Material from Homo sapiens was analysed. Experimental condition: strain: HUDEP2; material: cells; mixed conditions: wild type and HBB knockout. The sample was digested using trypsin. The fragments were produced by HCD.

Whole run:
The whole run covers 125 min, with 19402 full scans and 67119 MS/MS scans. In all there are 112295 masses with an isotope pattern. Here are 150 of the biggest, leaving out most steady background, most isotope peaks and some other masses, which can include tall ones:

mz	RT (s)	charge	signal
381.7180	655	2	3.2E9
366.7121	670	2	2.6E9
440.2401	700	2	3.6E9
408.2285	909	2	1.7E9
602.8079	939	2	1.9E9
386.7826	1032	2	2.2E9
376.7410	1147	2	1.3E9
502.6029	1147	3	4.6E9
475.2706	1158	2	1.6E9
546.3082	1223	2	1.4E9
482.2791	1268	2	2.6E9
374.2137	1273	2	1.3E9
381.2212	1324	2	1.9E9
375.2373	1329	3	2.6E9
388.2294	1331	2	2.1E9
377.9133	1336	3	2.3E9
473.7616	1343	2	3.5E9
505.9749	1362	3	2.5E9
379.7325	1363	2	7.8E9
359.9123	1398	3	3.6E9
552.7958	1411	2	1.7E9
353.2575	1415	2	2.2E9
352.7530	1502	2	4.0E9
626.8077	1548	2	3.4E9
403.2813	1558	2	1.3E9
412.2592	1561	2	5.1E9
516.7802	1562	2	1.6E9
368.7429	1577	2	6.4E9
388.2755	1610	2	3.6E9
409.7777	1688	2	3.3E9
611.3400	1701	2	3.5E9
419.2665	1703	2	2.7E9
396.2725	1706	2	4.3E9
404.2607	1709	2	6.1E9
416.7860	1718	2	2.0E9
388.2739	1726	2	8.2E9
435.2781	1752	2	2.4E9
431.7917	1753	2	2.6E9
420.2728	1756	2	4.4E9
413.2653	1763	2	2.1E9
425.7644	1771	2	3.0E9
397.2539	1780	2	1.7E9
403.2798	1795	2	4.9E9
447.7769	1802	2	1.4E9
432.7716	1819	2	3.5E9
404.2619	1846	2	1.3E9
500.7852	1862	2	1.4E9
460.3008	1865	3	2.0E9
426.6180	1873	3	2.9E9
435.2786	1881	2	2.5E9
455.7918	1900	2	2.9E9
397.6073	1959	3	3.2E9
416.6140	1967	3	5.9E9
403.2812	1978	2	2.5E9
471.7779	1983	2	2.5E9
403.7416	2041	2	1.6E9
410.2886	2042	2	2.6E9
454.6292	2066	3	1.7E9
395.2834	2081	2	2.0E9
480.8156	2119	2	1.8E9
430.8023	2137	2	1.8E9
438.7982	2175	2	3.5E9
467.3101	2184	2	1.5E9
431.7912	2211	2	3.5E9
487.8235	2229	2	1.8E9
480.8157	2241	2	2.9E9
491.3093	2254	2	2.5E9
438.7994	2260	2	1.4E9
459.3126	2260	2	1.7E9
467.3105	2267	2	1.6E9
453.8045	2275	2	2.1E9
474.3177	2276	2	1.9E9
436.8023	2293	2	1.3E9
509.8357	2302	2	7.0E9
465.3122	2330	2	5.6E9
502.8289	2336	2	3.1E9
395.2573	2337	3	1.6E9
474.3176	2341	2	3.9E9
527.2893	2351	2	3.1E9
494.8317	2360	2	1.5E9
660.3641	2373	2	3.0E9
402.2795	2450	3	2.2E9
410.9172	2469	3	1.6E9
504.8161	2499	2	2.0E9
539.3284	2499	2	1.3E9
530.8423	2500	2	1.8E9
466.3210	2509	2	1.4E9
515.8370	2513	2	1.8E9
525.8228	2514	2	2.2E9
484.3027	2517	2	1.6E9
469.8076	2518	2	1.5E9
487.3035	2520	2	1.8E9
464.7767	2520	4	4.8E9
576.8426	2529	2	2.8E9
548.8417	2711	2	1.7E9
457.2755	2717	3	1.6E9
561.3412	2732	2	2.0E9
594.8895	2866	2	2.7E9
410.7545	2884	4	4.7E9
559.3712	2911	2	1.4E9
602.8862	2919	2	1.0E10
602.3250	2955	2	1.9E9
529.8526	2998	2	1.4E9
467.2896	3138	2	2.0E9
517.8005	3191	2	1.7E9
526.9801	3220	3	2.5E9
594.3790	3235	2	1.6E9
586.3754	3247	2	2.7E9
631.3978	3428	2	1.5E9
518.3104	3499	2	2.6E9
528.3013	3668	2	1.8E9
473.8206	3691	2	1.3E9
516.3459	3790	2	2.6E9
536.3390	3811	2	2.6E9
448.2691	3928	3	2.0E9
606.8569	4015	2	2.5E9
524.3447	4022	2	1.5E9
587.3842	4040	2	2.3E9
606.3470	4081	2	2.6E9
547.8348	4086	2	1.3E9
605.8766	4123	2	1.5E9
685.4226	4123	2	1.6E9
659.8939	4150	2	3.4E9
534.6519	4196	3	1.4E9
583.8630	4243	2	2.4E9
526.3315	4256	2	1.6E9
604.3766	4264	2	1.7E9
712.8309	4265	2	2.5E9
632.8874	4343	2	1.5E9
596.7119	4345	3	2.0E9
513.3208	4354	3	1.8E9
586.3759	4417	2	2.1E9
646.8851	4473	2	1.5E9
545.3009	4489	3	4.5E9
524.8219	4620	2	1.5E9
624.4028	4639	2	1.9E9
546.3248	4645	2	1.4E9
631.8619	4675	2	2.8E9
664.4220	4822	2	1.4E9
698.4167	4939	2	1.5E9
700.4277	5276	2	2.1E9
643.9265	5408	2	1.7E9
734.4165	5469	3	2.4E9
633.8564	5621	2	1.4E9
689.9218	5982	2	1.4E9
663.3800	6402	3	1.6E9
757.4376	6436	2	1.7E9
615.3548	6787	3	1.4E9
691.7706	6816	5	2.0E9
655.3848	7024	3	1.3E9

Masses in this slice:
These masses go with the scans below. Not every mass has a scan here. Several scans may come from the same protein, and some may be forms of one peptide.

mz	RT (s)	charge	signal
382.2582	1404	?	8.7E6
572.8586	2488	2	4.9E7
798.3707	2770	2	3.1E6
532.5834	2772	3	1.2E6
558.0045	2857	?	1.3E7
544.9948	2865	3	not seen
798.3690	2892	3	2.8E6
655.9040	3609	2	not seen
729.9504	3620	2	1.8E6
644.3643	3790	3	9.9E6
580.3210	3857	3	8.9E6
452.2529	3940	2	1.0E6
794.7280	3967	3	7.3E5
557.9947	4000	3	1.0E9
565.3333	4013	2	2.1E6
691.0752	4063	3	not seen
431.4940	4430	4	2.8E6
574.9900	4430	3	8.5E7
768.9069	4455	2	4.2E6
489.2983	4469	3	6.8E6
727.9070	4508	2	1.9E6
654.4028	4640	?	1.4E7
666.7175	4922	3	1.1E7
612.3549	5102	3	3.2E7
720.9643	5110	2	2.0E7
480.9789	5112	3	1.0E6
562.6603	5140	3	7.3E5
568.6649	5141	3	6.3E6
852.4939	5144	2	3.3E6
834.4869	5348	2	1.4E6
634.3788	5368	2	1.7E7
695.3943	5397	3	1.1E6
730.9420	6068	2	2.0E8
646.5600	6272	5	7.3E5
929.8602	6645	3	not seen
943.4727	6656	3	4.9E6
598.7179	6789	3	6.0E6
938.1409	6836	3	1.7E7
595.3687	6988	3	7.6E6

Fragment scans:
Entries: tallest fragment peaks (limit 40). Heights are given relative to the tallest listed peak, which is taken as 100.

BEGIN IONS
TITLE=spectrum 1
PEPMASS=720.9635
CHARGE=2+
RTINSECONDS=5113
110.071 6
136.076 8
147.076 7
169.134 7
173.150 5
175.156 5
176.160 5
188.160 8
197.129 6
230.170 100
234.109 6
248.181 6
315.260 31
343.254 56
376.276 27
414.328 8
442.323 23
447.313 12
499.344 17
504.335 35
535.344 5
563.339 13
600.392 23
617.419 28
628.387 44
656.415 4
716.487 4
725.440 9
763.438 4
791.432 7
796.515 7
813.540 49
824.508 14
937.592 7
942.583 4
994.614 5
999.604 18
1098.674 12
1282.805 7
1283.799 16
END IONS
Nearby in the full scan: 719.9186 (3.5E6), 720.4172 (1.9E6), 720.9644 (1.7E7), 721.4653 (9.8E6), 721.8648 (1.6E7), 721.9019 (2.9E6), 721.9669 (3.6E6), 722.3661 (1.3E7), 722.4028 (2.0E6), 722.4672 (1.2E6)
Possible peptides: {"[+229.1629]-LVGEPVLGAK[+229.1629]": 0.99}
Source protein: Superkiller complex protein 2 (SKIC2, Q15477)
Assignments: cleaved tag at 230.170, b1 at 343.254, y6 at 813.540, b4 at 628.387, y3 at 504.335, a1 at 315.260, y4 at 617.419, y1 at 376.276, y4-17 at 600.392, b2 at 442.323, y8 at 999.604, b3 at 499.344, b6 at 824.508, y9 at 1098.674, y2 at 447.313, b5 at 725.440, a2 at 414.328, b7 at 937.592, y6-17 at 796.515, int PV-28 at 169.134, int PV at 197.129, b8 at 994.614, y5 at 716.487, y7 at 942.583

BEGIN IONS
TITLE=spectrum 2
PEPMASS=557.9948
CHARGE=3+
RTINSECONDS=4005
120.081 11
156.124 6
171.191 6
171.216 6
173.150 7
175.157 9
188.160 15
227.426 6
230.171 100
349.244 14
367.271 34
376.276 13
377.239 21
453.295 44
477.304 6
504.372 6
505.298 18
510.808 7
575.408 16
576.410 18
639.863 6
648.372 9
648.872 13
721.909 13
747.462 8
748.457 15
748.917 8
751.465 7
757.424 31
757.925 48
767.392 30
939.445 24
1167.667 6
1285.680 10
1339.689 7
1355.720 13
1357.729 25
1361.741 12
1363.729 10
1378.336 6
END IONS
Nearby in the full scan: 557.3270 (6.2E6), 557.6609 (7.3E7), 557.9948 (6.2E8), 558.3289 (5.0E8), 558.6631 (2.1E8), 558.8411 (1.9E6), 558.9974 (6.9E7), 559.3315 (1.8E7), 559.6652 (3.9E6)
Possible peptides: {"[+229.1629]-FQFDGDK[+229.1629]K[+229.1629]": 0.99}
Source protein: 6-phosphogluconate dehydrogenase, decarboxylating (PGD, P52209)
Assignments: cleaved tag at 230.171, y4^2 at 453.295, y2^2 at 367.271, b4 at 767.392, b6 at 939.445, b1 at 377.239, b2 at 505.298, a1 at 349.244, y1 at 376.276, y7^2 13C at 648.872, imm. F at 120.081, y7^2 at 648.372, y5^2 at 510.808, y7-17^2 at 639.863, a2 at 477.304

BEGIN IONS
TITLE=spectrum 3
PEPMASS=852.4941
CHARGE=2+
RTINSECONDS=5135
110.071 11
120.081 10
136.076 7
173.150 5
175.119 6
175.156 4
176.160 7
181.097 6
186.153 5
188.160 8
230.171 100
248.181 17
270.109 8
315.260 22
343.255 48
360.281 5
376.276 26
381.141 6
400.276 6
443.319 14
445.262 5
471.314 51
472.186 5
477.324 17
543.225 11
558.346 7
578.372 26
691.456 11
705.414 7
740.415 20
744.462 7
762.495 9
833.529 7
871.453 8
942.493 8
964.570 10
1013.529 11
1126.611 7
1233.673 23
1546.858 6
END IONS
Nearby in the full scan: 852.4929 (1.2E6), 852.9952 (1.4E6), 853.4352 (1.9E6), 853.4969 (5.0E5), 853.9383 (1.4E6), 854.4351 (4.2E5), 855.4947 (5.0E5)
Possible peptides: {"[+229.1629]-LQPGDMAAITTK[+229.1629]": 0.99}
Source protein: Superkiller complex protein 2 (SKIC2, Q15477)
Assignments: cleaved tag at 230.171, b2 at 471.314, b1 at 343.255, y3 at 578.372, y1 at 376.276, y10 at 1233.673, a1 at 315.260, b5 at 740.415, y2 at 477.324, a2 at 443.319, b8 at 1013.529, int PGDMAA at 543.225, y4 at 691.456, y7 at 964.570, y5 at 762.495, int PGD at 270.109, b7 at 942.493, b6 at 871.453, y6 at 833.529, b9 at 1126.611, int PGDMA at 472.186

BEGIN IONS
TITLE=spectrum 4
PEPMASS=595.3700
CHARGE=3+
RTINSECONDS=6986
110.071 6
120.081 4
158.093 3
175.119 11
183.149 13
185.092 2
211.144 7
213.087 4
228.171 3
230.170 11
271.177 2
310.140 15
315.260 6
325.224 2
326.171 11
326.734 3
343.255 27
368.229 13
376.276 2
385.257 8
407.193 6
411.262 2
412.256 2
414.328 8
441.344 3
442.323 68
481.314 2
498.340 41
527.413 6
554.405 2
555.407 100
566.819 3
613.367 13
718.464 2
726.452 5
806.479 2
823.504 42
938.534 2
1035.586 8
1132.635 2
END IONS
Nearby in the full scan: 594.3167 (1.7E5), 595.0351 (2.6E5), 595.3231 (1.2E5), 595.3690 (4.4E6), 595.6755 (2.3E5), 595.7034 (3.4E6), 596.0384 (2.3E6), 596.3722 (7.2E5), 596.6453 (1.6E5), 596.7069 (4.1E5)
Possible peptides: {"[+229.1629]-LVLPPPDPLDLPLR": 0.99}
Source protein: Superkiller complex protein 2 (SKIC2, Q15477)
Assignments: b3 at 555.407, b2 at 442.323, y7 at 823.504, y4 at 498.340, b1 at 343.255, int PPD at 310.140, y5 at 613.367, y3-17 at 368.229, int LP-28 at 183.149, int DPL at 326.171, y1 at 175.119, cleaved tag at 230.170, y3 at 385.257, y9 at 1035.586, a2 at 414.328, int LP at 211.144, a1 at 315.260, a3 at 527.413, int PPPD at 407.193, y6 at 726.452, int PD at 213.087, y10^2 at 566.819, y1-17 at 158.093, y4-17 at 481.314, y7-17 at 806.479, y2-17 at 271.177, y8 at 938.534, y7^2 at 412.256, y10 at 1132.635, int PD-28 at 185.092

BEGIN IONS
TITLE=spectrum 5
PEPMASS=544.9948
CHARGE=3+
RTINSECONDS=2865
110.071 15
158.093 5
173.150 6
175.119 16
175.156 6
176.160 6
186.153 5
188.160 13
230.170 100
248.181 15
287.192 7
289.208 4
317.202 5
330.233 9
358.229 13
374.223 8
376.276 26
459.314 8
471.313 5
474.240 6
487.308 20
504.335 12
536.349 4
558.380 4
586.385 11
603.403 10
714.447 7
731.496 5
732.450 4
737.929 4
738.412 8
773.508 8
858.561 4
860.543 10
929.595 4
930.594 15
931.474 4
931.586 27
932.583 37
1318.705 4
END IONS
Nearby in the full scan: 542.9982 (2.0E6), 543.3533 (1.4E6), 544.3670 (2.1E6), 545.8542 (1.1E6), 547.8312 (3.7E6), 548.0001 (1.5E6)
Possible peptides: no reliable match

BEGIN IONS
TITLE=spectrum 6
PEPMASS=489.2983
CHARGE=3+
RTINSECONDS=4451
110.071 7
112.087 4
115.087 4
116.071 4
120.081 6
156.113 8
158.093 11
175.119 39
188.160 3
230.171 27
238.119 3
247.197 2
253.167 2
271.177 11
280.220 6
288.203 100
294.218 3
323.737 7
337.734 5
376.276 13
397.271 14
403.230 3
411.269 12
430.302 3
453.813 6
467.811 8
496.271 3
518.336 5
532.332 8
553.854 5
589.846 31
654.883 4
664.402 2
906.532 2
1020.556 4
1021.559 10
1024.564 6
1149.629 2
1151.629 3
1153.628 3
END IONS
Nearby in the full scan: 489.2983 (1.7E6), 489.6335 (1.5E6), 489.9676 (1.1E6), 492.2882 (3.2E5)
Possible peptides: {"[+229.1629]-K[+229.1629]SFLEDIR": 0.99}
Source protein: 6-phosphogluconate dehydrogenase, decarboxylating (PGD, P52209)
Assignments: y2 at 288.203, y1 at 175.119, b6^2 at 589.846, cleaved tag at 230.171, b3^2 at 411.269, y2-17 at 271.177, y1-17 at 158.093, b5^2 at 532.332, b4^2 at 467.811, imm. F at 120.081, b2^2 at 337.734, imm. R-17 at 112.087, y3 at 403.230, b1^2 at 294.218

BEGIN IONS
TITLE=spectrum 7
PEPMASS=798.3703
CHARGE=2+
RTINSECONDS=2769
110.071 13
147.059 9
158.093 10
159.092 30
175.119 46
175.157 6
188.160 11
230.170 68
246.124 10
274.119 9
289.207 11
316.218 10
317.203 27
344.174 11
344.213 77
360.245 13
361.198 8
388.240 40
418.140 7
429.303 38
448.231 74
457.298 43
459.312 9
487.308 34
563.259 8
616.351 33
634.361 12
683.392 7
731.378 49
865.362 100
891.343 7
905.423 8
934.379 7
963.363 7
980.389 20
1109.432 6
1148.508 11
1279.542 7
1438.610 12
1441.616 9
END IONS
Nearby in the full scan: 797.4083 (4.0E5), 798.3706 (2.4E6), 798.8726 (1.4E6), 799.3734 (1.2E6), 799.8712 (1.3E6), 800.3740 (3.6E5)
Possible peptides: {"[+229.1629]-SAVEN[+0.9840]C[+71.0371]QDSWR": 0.90}
Source protein: 6-phosphogluconate dehydrogenase, decarboxylating (PGD, P52209)
Assignments: y6 at 865.362, y3 at 448.231, cleaved tag at 230.170, b5 at 731.378, y1 at 175.119, b2 at 388.240, b3 at 487.308, b4 at 616.351, imm. W at 159.092, b1 at 317.203, y7 at 980.389, a2 at 360.245, b8 at 1148.508, y2-17 at 344.174, a1 at 289.207, y1-17 at 158.093, int SW-28 at 246.124, a3 at 459.312, int SW at 274.119, b6 at 905.423, y2 at 361.198, y4 at 563.259, y7-17 at 963.363, int N[+0.9840]C[+71.0371]Q at 418.140, y10 at 1279.542, y8 at 1109.432

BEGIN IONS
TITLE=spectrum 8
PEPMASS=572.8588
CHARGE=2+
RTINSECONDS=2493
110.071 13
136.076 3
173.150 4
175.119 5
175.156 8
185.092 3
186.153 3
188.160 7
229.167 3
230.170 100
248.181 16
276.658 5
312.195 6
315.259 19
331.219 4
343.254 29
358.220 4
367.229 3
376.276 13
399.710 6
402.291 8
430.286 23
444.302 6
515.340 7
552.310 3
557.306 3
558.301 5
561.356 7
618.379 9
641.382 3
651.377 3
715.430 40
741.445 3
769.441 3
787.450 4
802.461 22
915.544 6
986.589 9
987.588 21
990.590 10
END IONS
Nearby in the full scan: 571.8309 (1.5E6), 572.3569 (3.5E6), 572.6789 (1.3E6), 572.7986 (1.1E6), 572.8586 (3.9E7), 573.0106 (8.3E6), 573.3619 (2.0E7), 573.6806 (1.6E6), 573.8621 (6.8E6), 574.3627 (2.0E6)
Possible peptides: {"[+229.1629]-LSPGGQK[+229.1629]": 0.99}
Source protein: Membrane-bound acylglycerophosphatidylinositol O-acyltransferase MBOAT7 (MBOAT7, Q96N66)
Assignments: cleaved tag at 230.170, y5 at 715.430, b1 at 343.254, b2 at 430.286, y6 at 802.461, a1 at 315.259, y1 at 376.276, y4 at 618.379, a2 at 402.291, y3 at 561.356, y5^2 at 358.220, b5 at 641.382, a6 at 741.445, b6 at 769.441

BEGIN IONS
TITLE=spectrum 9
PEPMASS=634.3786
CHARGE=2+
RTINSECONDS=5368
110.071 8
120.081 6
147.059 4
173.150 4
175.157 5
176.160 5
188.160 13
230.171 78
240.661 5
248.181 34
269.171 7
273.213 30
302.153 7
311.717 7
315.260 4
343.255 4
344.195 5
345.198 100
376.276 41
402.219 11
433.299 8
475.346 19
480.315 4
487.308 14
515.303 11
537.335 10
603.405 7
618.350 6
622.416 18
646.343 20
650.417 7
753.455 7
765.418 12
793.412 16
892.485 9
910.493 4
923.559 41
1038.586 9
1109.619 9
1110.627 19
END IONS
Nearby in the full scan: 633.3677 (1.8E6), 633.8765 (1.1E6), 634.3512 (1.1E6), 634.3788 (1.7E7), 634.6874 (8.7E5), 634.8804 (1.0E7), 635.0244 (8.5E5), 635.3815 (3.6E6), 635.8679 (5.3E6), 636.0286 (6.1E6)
Possible peptides: {"[+229.1629]-N[+0.9840]GLMFVK[+229.1629]": 0.99}
Source protein: Ribonuclease H2 subunit B (RNASEH2B, Q5TBB1)
Assignments: b1 at 345.198, cleaved tag at 230.171, y6 at 923.559, y1 at 376.276, b4 at 646.343, y2 at 475.346, y3 at 622.416, b5 at 793.412, a3 at 487.308, a5 at 765.418, b3 at 515.303, b2 at 402.219, b6 at 892.485, int GLM at 302.153, y4 at 753.455, imm. F at 120.081, a4 at 618.350

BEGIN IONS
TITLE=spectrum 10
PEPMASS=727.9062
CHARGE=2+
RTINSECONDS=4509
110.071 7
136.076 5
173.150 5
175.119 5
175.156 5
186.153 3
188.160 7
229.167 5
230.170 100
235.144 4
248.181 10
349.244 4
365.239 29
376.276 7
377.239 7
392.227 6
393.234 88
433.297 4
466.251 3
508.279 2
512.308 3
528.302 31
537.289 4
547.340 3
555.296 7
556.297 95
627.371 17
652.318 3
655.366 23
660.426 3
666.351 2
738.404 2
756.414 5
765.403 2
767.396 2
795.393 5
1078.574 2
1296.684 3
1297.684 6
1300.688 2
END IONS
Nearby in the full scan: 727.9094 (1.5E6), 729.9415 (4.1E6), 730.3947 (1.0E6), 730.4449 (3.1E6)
Possible peptides: {"[+229.1629]-FMGTELNGK[+229.1629]": 0.90}
Source protein: D-3-phosphoglycerate dehydrogenase (PHGDH, O43175)
Assignments: cleaved tag at 230.170, b1 at 377.239, y1 at 376.276, b5 at 795.393, a1 at 349.244, y2 at 433.297, y3 at 547.340, y4 at 660.426, b4 at 666.351, b2 at 508.279, y8 at 1078.574, a5 at 767.396

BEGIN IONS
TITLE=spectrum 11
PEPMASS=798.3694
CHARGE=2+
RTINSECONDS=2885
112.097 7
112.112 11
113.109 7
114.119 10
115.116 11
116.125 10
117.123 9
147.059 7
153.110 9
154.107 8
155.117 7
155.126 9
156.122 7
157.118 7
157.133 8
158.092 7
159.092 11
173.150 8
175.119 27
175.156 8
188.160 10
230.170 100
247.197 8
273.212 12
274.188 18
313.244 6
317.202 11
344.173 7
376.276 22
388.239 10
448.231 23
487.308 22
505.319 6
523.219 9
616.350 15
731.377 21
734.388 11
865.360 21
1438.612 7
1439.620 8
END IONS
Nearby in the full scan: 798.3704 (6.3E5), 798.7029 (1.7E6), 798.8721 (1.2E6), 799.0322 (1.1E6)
The same precursor as scan 7, but 2 min later. The peaks in common include that scan's b1, b2, b3, b4, b5, y1, y3 and y6.
Possible peptides: {"[+229.1629]-SAVEN[+0.9840]C[+71.0371]QDSWR": 0.90}
Source protein: 6-phosphogluconate dehydrogenase, decarboxylating (PGD, P52209)
Assignments: cleaved tag at 230.170, y1 at 175.119, y3 at 448.231, b3 at 487.308, b5 at 731.377, y6 at 865.360, b4 at 616.350, b1 at 317.202, imm. W at 159.092, b2 at 388.239, y1-17 at 158.092, y2-17 at 344.173

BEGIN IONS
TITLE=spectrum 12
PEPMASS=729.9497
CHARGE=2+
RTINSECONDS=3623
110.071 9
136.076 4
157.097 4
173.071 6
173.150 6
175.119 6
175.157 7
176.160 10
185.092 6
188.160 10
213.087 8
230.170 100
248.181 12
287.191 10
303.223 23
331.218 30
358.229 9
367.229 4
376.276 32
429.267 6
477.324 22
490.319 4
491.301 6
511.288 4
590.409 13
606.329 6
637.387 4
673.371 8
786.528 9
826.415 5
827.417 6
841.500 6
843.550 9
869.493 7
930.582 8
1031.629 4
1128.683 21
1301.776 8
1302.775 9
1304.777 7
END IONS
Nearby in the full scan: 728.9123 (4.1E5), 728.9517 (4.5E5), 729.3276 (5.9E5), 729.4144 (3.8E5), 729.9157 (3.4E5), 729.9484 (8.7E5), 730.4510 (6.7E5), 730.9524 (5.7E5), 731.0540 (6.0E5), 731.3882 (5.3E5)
Possible peptides: {"[+229.1629]-TPTSGPVITK[+229.1629]": 0.99}
Source protein: Protein lin-54 homolog (LIN54, Q6MZP7)
Assignments: cleaved tag at 230.170, y1 at 376.276, b1 at 331.218, a1 at 303.223, y2 at 477.324, y9 at 1128.683, y3 at 590.409, y6 at 843.550, y5 at 786.528, y7 at 930.582, b5 at 673.371, b7 at 869.493, a7 at 841.500, y8 at 1031.629

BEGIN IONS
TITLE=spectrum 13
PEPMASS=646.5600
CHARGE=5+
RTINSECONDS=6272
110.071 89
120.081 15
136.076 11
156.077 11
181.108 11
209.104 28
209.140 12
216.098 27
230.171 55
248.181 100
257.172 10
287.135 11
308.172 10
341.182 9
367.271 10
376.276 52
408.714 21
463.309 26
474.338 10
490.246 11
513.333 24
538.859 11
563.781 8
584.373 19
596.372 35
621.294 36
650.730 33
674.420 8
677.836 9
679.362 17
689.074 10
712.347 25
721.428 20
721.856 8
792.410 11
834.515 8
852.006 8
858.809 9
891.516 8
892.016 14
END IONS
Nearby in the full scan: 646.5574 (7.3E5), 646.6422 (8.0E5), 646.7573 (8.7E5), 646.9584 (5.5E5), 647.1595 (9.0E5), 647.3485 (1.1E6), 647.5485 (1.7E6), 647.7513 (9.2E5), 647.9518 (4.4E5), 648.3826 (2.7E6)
Possible peptides: {"[+229.1629]-SQYAHYFDLSLVNNGVDETLK[+229.1629]K[+229.1629]": 0.99}
Source protein: 55 kDa erythrocyte membrane protein (MPP1, Q00013)
Assignments: imm. H at 110.071, cleaved tag at 230.171, y1 at 376.276, b8^2 at 621.294, y6^2 at 596.372, int AH at 209.104, b10-18^2 at 712.347, b5^2 at 408.714, b4 at 679.362, imm. F at 120.081, int AH-28 at 181.108, imm. Y at 136.076, y5^2 at 538.859, b6^2 at 490.246, y4^2 at 474.338, y2^2 at 367.271, b9^2 at 677.836, b7^2 at 563.781, y8^2 at 674.420

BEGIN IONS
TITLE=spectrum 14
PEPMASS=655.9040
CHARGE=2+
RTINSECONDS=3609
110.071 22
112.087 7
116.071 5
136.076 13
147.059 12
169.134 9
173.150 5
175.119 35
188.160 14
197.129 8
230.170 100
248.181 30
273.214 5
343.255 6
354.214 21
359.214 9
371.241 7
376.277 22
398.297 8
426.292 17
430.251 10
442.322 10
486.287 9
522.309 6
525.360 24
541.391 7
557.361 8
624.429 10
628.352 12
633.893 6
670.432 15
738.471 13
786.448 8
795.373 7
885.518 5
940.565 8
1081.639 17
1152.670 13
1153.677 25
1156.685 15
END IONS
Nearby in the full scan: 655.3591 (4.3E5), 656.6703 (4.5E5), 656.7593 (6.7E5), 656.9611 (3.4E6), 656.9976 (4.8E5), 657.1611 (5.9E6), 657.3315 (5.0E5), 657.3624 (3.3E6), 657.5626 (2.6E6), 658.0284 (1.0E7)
Possible peptides: {"[+229.1629]-PVVVNTTPVR": 0.99}
Source protein: Protein lin-54 homolog (LIN54, Q6MZP7)
Assignments: cleaved tag at 230.170, y1 at 175.119, b3 at 525.360, y3-17 at 354.214, b2 at 426.292, b5 at 738.471, b4 at 624.429, y7 at 786.448, a2 at 398.297, b7 at 940.565, y3 at 371.241, imm. R-17 at 112.087, y8 at 885.518

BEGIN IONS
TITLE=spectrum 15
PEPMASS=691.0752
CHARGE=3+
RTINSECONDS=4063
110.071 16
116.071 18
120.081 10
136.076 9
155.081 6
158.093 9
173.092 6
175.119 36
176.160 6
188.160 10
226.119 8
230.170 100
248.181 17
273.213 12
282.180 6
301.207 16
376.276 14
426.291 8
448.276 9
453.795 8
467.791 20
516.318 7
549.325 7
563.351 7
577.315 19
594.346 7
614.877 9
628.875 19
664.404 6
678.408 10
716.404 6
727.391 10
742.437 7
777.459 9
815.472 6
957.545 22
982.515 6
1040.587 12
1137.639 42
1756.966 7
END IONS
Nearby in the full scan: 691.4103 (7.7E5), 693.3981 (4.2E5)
Possible peptides: {"[+229.1629]-AFEK[+229.1629]PPQVQTQALR": 0.99}
Source protein: Isoform 3 of Myomegalin (PDE4DIP, Q5VU43-3) (or a close relative)
Assignments: cleaved tag at 230.170, y10 at 1137.639, y1 at 175.119, b4^2 at 467.791, b7^2 at 628.875, b3 at 577.315, b1 at 301.207, a1 at 273.213, y9 at 1040.587, b8^2 at 678.408, imm. F at 120.081, y1-17 at 158.093, b2 at 448.276, int PQ at 226.119, b9^2 at 742.437, a3 at 549.325, b5^2 at 516.318, y7 at 815.472, y6 at 716.404

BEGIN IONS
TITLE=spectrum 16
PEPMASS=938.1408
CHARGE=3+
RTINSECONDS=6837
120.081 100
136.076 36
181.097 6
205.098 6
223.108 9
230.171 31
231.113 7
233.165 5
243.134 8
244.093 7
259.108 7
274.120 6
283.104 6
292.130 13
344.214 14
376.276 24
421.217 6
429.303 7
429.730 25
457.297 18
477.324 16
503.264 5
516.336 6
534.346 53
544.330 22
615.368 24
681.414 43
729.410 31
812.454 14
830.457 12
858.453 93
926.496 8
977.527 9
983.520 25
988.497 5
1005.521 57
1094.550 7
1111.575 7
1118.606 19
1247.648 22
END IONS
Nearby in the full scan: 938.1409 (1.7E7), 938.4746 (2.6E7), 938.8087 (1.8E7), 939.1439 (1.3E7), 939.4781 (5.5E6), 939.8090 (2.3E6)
Possible peptides: {"[+229.1629]-NISANEFLEFGSYQGNMFGTK[+229.1629]": 0.99}
Source protein: 55 kDa erythrocyte membrane protein (MPP1, Q00013)
Assignments: imm. F at 120.081, b6 at 858.453, b7 at 1005.521, y3 at 534.346, y4 at 681.414, imm. Y at 136.076, cleaved tag at 230.171, b5 at 729.410, y7 at 983.520, b4 at 615.368, y1 at 376.276, b3 at 544.330, b9 at 1247.648, b8 at 1118.606, b2 at 457.297, y2 at 477.324, y5 at 812.454, b1 at 344.214, int YQ at 292.130, a6 at 830.457, a7 at 977.527, int LE at 243.134, y6 at 926.496, y8 at 1111.575, int NE at 244.093, y8-17 at 1094.550, a2 at 429.303, a3 at 516.336, int FG at 205.098, b7-17 at 988.497

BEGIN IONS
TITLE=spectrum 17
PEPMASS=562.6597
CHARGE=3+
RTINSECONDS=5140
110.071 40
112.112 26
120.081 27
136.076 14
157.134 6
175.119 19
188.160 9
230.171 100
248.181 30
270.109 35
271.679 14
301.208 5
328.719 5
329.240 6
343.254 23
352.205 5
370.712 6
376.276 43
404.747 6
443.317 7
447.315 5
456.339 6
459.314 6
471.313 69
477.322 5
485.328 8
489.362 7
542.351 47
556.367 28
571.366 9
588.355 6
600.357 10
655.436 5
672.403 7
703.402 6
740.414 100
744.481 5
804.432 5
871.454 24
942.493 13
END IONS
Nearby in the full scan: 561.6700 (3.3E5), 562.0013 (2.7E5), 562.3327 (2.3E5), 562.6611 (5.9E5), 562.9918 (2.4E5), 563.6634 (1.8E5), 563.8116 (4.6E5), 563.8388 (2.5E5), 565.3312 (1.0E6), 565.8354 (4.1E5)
Relative to scan 3, the neutral mass is about 18.02 Da lighter. The peaks in common include that scan's b1, b2, b5, b6, b7, y1 and y2. Moved by the same mass: scan 3's y5 to 744.481.
Possible peptides: {"[+229.1629]-LQPGDMAAIT[-18.0106]TK[+229.1629]": 0.65, "[+229.1629]-LQPGDMAAITT[-18.0106]K[+229.1629]": 0.25}
Too few site-determining ions to place the modification firmly.
Source protein: Superkiller complex protein 2 (SKIC2, Q15477)
Assignments, taking the likeliest candidate: cleaved tag at 230.171, b5 at 740.414, b2 at 471.313, y3-18 at 542.351, y1 at 376.276, int PGD at 270.109, b6 at 871.454, b1 at 343.254, y3-18^2 at 271.679, b7 at 942.493, a2 at 443.317, y2-18 at 459.314, y5 at 744.481, y2 at 477.322, y4-18 at 655.436

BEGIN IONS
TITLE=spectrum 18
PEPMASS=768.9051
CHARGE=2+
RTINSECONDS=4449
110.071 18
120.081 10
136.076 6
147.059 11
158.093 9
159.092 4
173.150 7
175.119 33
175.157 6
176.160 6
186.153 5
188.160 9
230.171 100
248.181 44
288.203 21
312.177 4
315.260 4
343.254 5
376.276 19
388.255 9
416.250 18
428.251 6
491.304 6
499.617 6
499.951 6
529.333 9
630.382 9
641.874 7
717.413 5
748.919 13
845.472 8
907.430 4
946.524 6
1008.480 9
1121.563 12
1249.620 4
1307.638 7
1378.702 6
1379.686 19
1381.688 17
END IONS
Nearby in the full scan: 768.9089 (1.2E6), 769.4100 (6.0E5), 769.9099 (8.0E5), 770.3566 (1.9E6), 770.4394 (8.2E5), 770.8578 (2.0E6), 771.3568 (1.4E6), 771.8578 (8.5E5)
Possible peptides: {"[+229.1629]-WLTSQTC[+71.0371]EIR": 0.90}
Source protein: WD repeat and coiled-coil-containing protein (WDCP, Q9H6R7)
Assignments: cleaved tag at 230.171, y1 at 175.119, y2 at 288.203, b1 at 416.250, y9 at 1121.563, y8 at 1008.480, a1 at 388.255, y1-17 at 158.093, b2 at 529.333, b3 at 630.382, b5 at 845.472, b6 at 946.524, b4 at 717.413, imm. W at 159.092, y7 at 907.430, b8 at 1249.620

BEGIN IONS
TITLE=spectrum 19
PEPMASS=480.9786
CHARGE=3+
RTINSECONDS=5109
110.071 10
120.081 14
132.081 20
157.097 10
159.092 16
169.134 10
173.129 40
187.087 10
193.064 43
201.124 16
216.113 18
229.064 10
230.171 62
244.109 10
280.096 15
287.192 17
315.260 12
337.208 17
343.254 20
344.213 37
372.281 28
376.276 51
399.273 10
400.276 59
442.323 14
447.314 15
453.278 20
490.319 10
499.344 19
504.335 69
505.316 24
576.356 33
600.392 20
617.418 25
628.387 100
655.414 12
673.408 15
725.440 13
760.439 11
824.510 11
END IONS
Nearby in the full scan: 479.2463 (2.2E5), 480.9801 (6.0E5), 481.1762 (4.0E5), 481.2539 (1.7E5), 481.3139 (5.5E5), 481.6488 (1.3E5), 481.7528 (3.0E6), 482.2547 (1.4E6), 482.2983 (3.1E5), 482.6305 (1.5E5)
Same neutral mass as scan 1, in a different charge state and at about the same time. Recurring here: scan 1's b3, b4, b5, b6, y1, y2, y3 and y4.
Possible peptides: {"[+229.1629]-LVGEPVLGAK[+229.1629]": 0.99}
Source protein: Superkiller complex protein 2 (SKIC2, Q15477)
Assignments: b4 at 628.387, y3 at 504.335, cleaved tag at 230.171, y1 at 376.276, y4 at 617.418, b1 at 343.254, y4-17 at 600.392, b3 at 499.344, y2 at 447.314, b2 at 442.323, b5 at 725.440, a1 at 315.260, b6 at 824.510

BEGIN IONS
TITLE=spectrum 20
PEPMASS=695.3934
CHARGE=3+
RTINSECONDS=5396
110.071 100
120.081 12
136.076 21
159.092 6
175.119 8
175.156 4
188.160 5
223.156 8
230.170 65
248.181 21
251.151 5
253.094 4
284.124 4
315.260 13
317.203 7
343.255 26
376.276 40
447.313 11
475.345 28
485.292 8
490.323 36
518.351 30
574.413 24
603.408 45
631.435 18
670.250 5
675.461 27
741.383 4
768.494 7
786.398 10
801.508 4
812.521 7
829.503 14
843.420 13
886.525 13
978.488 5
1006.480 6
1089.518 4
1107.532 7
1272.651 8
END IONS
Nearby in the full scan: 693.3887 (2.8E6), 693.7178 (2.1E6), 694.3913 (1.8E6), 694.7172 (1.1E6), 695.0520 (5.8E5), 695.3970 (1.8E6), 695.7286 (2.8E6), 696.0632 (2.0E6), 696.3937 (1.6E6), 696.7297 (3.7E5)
Possible peptides: {"[+229.1629]-LFLPEGPC[+71.0371]DHTVVK[+229.1629]": 0.90}
Source protein: Superkiller complex protein 2 (SKIC2, Q15477)
Assignments: imm. H at 110.071, cleaved tag at 230.170, b3 at 603.408, y1 at 376.276, b2 at 490.323, y2 at 475.345, y4 at 675.461, b1 at 343.255, y3 at 574.413, b5 at 829.503, a1 at 315.260, b6 at 886.525, imm. F at 120.081, b9 at 1272.651, y5 at 812.521, int PEGPC[+71.0371]D at 670.250, a5 at 801.508, y11^2 at 741.383, int DH at 253.094, int PEG at 284.124

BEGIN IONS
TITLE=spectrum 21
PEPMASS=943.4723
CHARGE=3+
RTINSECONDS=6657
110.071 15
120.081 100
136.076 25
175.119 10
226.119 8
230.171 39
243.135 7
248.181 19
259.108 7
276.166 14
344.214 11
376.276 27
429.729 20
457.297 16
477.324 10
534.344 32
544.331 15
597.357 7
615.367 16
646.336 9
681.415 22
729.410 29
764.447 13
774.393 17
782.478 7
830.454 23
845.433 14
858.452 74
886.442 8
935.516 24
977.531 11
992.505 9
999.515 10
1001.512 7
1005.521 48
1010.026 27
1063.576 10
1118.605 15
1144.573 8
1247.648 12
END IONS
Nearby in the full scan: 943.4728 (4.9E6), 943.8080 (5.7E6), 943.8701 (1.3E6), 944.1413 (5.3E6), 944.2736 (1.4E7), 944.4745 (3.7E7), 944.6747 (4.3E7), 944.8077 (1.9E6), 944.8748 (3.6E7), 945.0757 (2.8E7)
Against scan 16, this peptide measures about 15.99 Da heavier. Shared peaks include that scan's b6, b7, b8, b9, y1, y2, y3 and y4. Moved by the same mass: scan 16's y7 to 999.515.
Possible peptides: {"[+229.1629]-NISANEFLEFGSYQGNM[+15.9949]FGTK[+229.1629]": 0.99}
Source protein: 55 kDa erythrocyte membrane protein (MPP1, Q00013)
Assignments: imm. F at 120.081, b6 at 858.452, b7 at 1005.521, cleaved tag at 230.171, y3 at 534.344, b5 at 729.410, y1 at 376.276, imm. Y at 136.076, y7-64 at 935.516, a6 at 830.454, y4 at 681.415, b4 at 615.367, b2 at 457.297, b8 at 1118.605, b3 at 544.331, y5-64 at 764.447, b9 at 1247.648, b1 at 344.214, a7 at 977.531, y8-64 at 1063.576, y2 at 477.324, y7 at 999.515, int LE at 243.135, b4-18 at 597.357

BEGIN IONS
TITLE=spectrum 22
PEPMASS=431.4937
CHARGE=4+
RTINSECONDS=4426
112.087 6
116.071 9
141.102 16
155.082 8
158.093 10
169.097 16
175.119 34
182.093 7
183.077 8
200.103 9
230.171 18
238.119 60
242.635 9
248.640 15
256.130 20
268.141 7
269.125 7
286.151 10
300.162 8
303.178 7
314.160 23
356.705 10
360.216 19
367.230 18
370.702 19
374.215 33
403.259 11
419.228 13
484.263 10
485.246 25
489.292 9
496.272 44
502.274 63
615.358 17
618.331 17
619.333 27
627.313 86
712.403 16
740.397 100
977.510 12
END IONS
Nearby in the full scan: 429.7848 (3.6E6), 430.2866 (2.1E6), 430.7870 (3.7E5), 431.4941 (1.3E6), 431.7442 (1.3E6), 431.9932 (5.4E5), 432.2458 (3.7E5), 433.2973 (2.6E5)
Possible peptides: {"[+229.1629]-HEMLPASLIQAQR": 0.99}
Source protein: 6-phosphogluconate dehydrogenase, decarboxylating (PGD, P52209)
Assignments: b4 at 740.397, b3 at 627.313, y4 at 502.274, int PAS-18 at 238.119, b2 at 496.272, y1 at 175.119, y3 at 374.215, y4-17 at 485.246, b3^2 at 314.160, int PAS at 256.130, b4^2 at 370.702, cleaved tag at 230.171, b1 at 367.230, y5 at 615.358, int PA-28 at 141.102, int PA at 169.097, a4 at 712.403, b2^2 at 248.640, b5^2 at 419.228, b7-18 at 977.510, y1-17 at 158.093, y2-17 at 286.151, y4-18 at 484.263, int QA at 200.103, y2 at 303.178, imm. R-17 at 112.087

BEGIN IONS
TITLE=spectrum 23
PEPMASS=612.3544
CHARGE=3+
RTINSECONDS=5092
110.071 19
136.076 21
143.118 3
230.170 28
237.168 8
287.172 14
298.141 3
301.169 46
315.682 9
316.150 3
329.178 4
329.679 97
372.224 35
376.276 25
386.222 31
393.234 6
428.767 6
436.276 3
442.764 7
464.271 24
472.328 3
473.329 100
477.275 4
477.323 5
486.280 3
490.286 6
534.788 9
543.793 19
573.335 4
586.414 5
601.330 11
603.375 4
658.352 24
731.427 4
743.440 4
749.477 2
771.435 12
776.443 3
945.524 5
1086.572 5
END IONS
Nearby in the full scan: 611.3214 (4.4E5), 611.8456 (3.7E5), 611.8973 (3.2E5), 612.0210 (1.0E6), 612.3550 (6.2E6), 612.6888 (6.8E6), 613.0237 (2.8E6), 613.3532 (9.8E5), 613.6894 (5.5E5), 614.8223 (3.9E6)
Possible peptides: {"[+229.1629]-YAHGLISDYIPK[+229.1629]": 0.99}
Source protein: Ribonuclease H2 subunit B (RNASEH2B, Q5TBB1)
Assignments: y2 at 473.329, b4^2 at 329.679, b3^2 at 301.169, b5^2 at 386.222, cleaved tag at 230.170, y1 at 376.276, b2 at 464.271, b4 at 658.352, imm. Y at 136.076, imm. H at 110.071, b8^2 at 543.793, b5 at 771.435, b3 at 601.330, b8-18^2 at 534.788, y2^2 at 237.168, b6^2 at 442.764, b1 at 393.234, b8 at 1086.572, y3 at 586.414, a3 at 573.335, b7-18^2 at 477.275, a5 at 743.440, a2 at 436.276, b7^2 at 486.280, int ISD at 316.150, int ISD-18 at 298.141, y4 at 749.477

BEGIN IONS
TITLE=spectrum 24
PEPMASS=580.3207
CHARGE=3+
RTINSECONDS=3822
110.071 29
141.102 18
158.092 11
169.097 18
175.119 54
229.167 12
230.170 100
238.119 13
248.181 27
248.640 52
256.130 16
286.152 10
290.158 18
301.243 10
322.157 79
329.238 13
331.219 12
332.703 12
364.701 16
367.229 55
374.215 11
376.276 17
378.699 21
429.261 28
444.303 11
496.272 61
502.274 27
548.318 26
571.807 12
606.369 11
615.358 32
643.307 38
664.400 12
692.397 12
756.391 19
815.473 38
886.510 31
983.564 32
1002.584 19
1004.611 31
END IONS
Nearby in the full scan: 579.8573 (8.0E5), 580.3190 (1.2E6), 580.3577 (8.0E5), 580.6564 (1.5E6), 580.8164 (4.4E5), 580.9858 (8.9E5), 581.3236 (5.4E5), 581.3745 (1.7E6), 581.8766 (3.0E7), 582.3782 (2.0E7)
Against scan 22, the neutral mass is about 15.99 Da heavier. Shared peaks include scan 22's b1, b2, b2^2, y1, y3, y4 and y5. Moved by the same mass, divided by the ion's charge: scan 22's b3 to 643.307, b3^2 to 322.157, b4 to 756.391, b4^2 to 378.699.
Possible peptides: {"[+229.1629]-HEM[+15.9949]LPASLIQAQR": 0.99}
Source protein: 6-phosphogluconate dehydrogenase, decarboxylating (PGD, P52209)
Assignments: cleaved tag at 230.170, b3^2 at 322.157, b2 at 496.272, b1 at 367.229, y1 at 175.119, b2^2 at 248.640, b3 at 643.307, y7 at 815.473, y9 at 983.564, y5 at 615.358, y8 at 886.510, imm. H at 110.071, y4 at 502.274, b4^2 at 378.699, b4 at 756.391, int PA at 169.097, int PA-28 at 141.102, int PAS at 256.130, int PAS-18 at 238.119, b4-64 at 692.397, y1-17 at 158.092, y3 at 374.215, y2-17 at 286.152

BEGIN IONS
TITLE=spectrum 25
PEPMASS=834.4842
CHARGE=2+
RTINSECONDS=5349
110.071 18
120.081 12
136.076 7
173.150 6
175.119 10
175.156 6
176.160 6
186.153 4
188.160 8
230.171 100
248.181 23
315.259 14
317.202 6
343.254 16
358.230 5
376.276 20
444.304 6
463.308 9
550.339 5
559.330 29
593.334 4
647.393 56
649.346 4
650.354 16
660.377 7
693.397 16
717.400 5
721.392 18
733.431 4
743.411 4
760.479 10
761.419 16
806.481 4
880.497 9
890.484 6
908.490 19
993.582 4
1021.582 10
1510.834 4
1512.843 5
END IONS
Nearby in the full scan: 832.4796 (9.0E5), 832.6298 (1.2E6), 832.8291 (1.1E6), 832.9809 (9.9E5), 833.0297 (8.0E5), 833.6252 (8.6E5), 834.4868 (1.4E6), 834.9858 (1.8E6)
Possible peptides: {"[+229.1629]-LTDTTFLPSSK[+229.1629]": 0.99}
Source protein: WD repeat and coiled-coil-containing protein (WDCP, Q9H6R7)
Assignments: cleaved tag at 230.171, y4 at 647.393, b3 at 559.330, y1 at 376.276, b6 at 908.490, b5 at 761.419, b1 at 343.254, a1 at 315.259, imm. F at 120.081, b7 at 1021.582, y5 at 760.479, y2 at 463.308, a6 at 880.497, b4 at 660.377, b6-18 at 890.484, b2 at 444.304, y3 at 550.339, b5-18 at 743.411, a7 at 993.582, a5 at 733.431

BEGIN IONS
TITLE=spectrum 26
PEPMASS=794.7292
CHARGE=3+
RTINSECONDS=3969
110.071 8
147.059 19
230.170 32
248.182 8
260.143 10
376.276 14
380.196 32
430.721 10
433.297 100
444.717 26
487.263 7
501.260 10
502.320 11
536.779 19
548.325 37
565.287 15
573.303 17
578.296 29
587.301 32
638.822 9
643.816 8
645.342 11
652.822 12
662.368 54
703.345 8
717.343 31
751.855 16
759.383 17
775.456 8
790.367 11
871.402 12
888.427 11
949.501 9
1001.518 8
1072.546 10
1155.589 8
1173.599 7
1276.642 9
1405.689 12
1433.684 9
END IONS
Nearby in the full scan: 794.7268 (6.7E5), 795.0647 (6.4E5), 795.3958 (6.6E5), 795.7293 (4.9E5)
Possible peptides: no peptide assigned

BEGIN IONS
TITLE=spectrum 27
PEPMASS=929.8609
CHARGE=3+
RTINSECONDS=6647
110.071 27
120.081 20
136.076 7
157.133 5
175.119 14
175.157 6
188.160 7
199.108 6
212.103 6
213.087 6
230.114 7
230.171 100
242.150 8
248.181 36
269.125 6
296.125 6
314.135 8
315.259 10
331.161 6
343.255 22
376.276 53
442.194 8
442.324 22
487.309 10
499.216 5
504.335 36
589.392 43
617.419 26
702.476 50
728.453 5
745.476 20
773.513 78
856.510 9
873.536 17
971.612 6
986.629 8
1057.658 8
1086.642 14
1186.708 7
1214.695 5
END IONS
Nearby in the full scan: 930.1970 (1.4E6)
Possible peptides: {"[+229.1629]-IVFIAPTDQGTQTEALQQLQK[+229.1629]": 0.99}
Source protein: 55 kDa erythrocyte membrane protein (MPP1, Q00013)
Assignments: cleaved tag at 230.171, b5 at 773.513, y1 at 376.276, b4 at 702.476, b3 at 589.392, y2 at 504.335, y3 at 617.419, b1 at 343.255, b2 at 442.324, y4 at 745.476, imm. F at 120.081, y5 at 873.536, b8 at 1086.642, y2-17 at 487.309, a1 at 315.259, y5-17 at 856.510, int LQ at 242.150, y7 at 1057.658, int PTDQ at 442.194, int PTD at 314.135, y6 at 986.629, y8 at 1186.708, int TQ at 230.114, int TQT at 331.161, int TQ-18 at 212.103, int PT at 199.108, b7 at 971.612, int PTD-18 at 296.125, b9 at 1214.695, y4-17 at 728.453, int PTDQG at 499.216

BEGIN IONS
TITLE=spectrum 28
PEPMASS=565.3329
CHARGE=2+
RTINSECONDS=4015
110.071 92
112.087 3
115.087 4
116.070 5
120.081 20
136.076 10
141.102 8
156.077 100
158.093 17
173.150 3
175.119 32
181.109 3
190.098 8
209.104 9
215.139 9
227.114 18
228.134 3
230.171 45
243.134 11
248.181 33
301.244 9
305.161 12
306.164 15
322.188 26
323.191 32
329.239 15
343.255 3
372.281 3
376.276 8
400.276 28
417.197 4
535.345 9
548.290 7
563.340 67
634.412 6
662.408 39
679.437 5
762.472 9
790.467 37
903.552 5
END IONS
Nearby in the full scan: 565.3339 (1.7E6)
Possible peptides: {"[+229.1629]-VAYVQLAH": 0.99}
Source protein: Large ribosomal subunit protein uL23m (MRPL23, Q16540)
Assignments: y1 at 156.077, imm. H at 110.071, b3 at 563.340, cleaved tag at 230.171, b4 at 662.408, b5 at 790.467, b2 at 400.276, y3-18 at 322.188, y2 at 227.114, b1 at 329.239, imm. Y at 136.076, y2-18 at 209.104, a3 at 535.345, a1 at 301.244, a5 at 762.472, a4 at 634.412, b6 at 903.552, int VQ at 228.134, a2 at 372.281

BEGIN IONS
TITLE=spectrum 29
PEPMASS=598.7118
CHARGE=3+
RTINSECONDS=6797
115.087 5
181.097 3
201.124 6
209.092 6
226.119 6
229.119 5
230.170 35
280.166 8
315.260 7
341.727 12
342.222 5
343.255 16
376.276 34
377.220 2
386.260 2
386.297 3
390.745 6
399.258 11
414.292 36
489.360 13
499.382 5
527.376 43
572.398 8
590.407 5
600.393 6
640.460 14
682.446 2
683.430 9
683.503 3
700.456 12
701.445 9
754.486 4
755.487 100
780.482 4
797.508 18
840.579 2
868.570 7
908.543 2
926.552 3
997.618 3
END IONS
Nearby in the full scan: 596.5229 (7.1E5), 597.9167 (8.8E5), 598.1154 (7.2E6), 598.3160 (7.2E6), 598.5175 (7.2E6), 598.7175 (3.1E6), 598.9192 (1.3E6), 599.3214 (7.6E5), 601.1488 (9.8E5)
Possible peptides: {"[+229.1629]-IAILDIEPQT[-18.0106]LK[+229.1629]": 0.80}
Source protein: 55 kDa erythrocyte membrane protein (MPP1, Q00013), if the peptide is right
Assignments: b5 at 755.487, b3 at 527.376, b2 at 414.292, cleaved tag at 230.170, y1 at 376.276, y5 at 797.508, b1 at 343.255, b4 at 640.460, y2 at 489.360, y4 at 700.456, y4-18^2 at 341.727, y5^2 at 399.258, y4-17 at 683.430, y3 at 572.398, a1 at 315.260, b6 at 868.570, y5-17^2 at 390.745, int LD-28 at 201.124, int PQ at 226.119, int LD at 229.119, a3 at 499.382, y4-17^2 at 342.222, y5-17 at 780.482, y6 at 926.552, b7 at 997.618, a2 at 386.297, a6 at 840.579, y4-18 at 682.446, y6-18 at 908.543

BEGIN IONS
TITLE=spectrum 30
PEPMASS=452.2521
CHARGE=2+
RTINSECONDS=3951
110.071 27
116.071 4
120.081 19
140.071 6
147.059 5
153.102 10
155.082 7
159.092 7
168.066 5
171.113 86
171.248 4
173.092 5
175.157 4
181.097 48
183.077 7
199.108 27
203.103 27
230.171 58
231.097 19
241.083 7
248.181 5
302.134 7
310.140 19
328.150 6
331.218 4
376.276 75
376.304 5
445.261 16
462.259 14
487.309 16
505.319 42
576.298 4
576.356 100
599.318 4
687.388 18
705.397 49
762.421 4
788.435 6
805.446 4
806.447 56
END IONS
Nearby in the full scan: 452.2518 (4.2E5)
Possible peptides: not identified

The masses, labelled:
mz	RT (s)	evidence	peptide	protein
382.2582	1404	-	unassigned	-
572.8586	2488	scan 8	[+229.1629]-LSPGGQK[+229.1629]	MBOAT7
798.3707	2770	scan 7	[+229.1629]-SAVEN[+0.9840]C[+71.0371]QDSWR	PGD
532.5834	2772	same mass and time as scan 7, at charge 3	[+229.1629]-SAVEN[+0.9840]C[+71.0371]QDSWR	PGD
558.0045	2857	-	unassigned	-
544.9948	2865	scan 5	unassigned	-
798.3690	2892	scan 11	[+229.1629]-SAVEN[+0.9840]C[+71.0371]QDSWR	PGD
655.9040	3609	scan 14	[+229.1629]-PVVVNTTPVR	LIN54
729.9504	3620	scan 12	[+229.1629]-TPTSGPVITK[+229.1629]	LIN54
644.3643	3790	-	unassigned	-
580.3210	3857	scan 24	[+229.1629]-HEM[+15.9949]LPASLIQAQR	PGD
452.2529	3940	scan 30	unassigned	-
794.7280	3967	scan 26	unassigned	-
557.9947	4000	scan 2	[+229.1629]-FQFDGDK[+229.1629]K[+229.1629]	PGD
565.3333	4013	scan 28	[+229.1629]-VAYVQLAH	MRPL23
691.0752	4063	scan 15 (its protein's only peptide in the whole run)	[+229.1629]-AFEK[+229.1629]PPQVQTQALR	PDE4DIP (or a close relative) (rests on one peptide)
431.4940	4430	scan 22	[+229.1629]-HEMLPASLIQAQR	PGD
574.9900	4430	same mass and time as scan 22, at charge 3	[+229.1629]-HEMLPASLIQAQR	PGD
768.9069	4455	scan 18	[+229.1629]-WLTSQTC[+71.0371]EIR	WDCP
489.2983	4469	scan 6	[+229.1629]-K[+229.1629]SFLEDIR	PGD
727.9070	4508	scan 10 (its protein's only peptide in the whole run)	[+229.1629]-FMGTELNGK[+229.1629]	PHGDH (rests on one peptide)
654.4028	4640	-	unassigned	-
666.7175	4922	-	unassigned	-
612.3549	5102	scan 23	[+229.1629]-YAHGLISDYIPK[+229.1629]	RNASEH2B
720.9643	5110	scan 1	[+229.1629]-LVGEPVLGAK[+229.1629]	SKIC2
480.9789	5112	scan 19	[+229.1629]-LVGEPVLGAK[+229.1629]	SKIC2
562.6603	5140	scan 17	[+229.1629]-LQPGDMAAIT[-18.0106]TK[+229.1629] (site uncertain)	SKIC2
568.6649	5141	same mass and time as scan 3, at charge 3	[+229.1629]-LQPGDMAAITTK[+229.1629]	SKIC2
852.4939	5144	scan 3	[+229.1629]-LQPGDMAAITTK[+229.1629]	SKIC2
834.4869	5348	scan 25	[+229.1629]-LTDTTFLPSSK[+229.1629]	WDCP
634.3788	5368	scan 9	[+229.1629]-N[+0.9840]GLMFVK[+229.1629]	RNASEH2B
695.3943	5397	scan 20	[+229.1629]-LFLPEGPC[+71.0371]DHTVVK[+229.1629]	SKIC2
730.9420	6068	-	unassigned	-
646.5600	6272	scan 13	[+229.1629]-SQYAHYFDLSLVNNGVDETLK[+229.1629]K[+229.1629]	MPP1
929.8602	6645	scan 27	[+229.1629]-IVFIAPTDQGTQTEALQQLQK[+229.1629]	MPP1
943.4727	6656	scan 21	[+229.1629]-NISANEFLEFGSYQGNM[+15.9949]FGTK[+229.1629]	MPP1
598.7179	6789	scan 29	[+229.1629]-IAILDIEPQT[-18.0106]LK[+229.1629] (uncertain)	MPP1, if the peptide is right
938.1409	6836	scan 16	[+229.1629]-NISANEFLEFGSYQGNMFGTK[+229.1629]	MPP1
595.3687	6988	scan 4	[+229.1629]-LVLPPPDPLDLPLR	SKIC2

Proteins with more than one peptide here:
- Scans 1, 3, 4, 17, 19 and 20: 4 peptides of Superkiller complex protein 2 (SKIC2, Q15477). These scans cover residues 7-20, 906-931 and 1216-1225 of its 1246 residues.
- Scans 2, 6, 7, 11, 22 and 24: 4 peptides of 6-phosphogluconate dehydrogenase, decarboxylating (PGD, P52209). These scans cover residues 310-324, 397-407 and 435-447 of its 483 residues.
- Scans 9 and 23: 2 peptides of Ribonuclease H2 subunit B (RNASEH2B, Q5TBB1). These scans cover residues 33-39 and 211-222 of its 312 residues.
- Scans 12 and 14: 2 peptides of Protein lin-54 homolog (LIN54, Q6MZP7). These scans cover residues 235-244 and 392-401 of its 749 residues.
- Scans 13, 16, 21 and 27: 3 peptides of 55 kDa erythrocyte membrane protein (MPP1, Q00013). These scans cover residues 342-362, 397-417 and 424-445 of its 466 residues. Scan 29 may belong here too.
- Scans 18 and 25: 2 peptides of WD repeat and coiled-coil-containing protein (WDCP, Q9H6R7). These scans cover residues 100-109 and 408-418 of its 721 residues.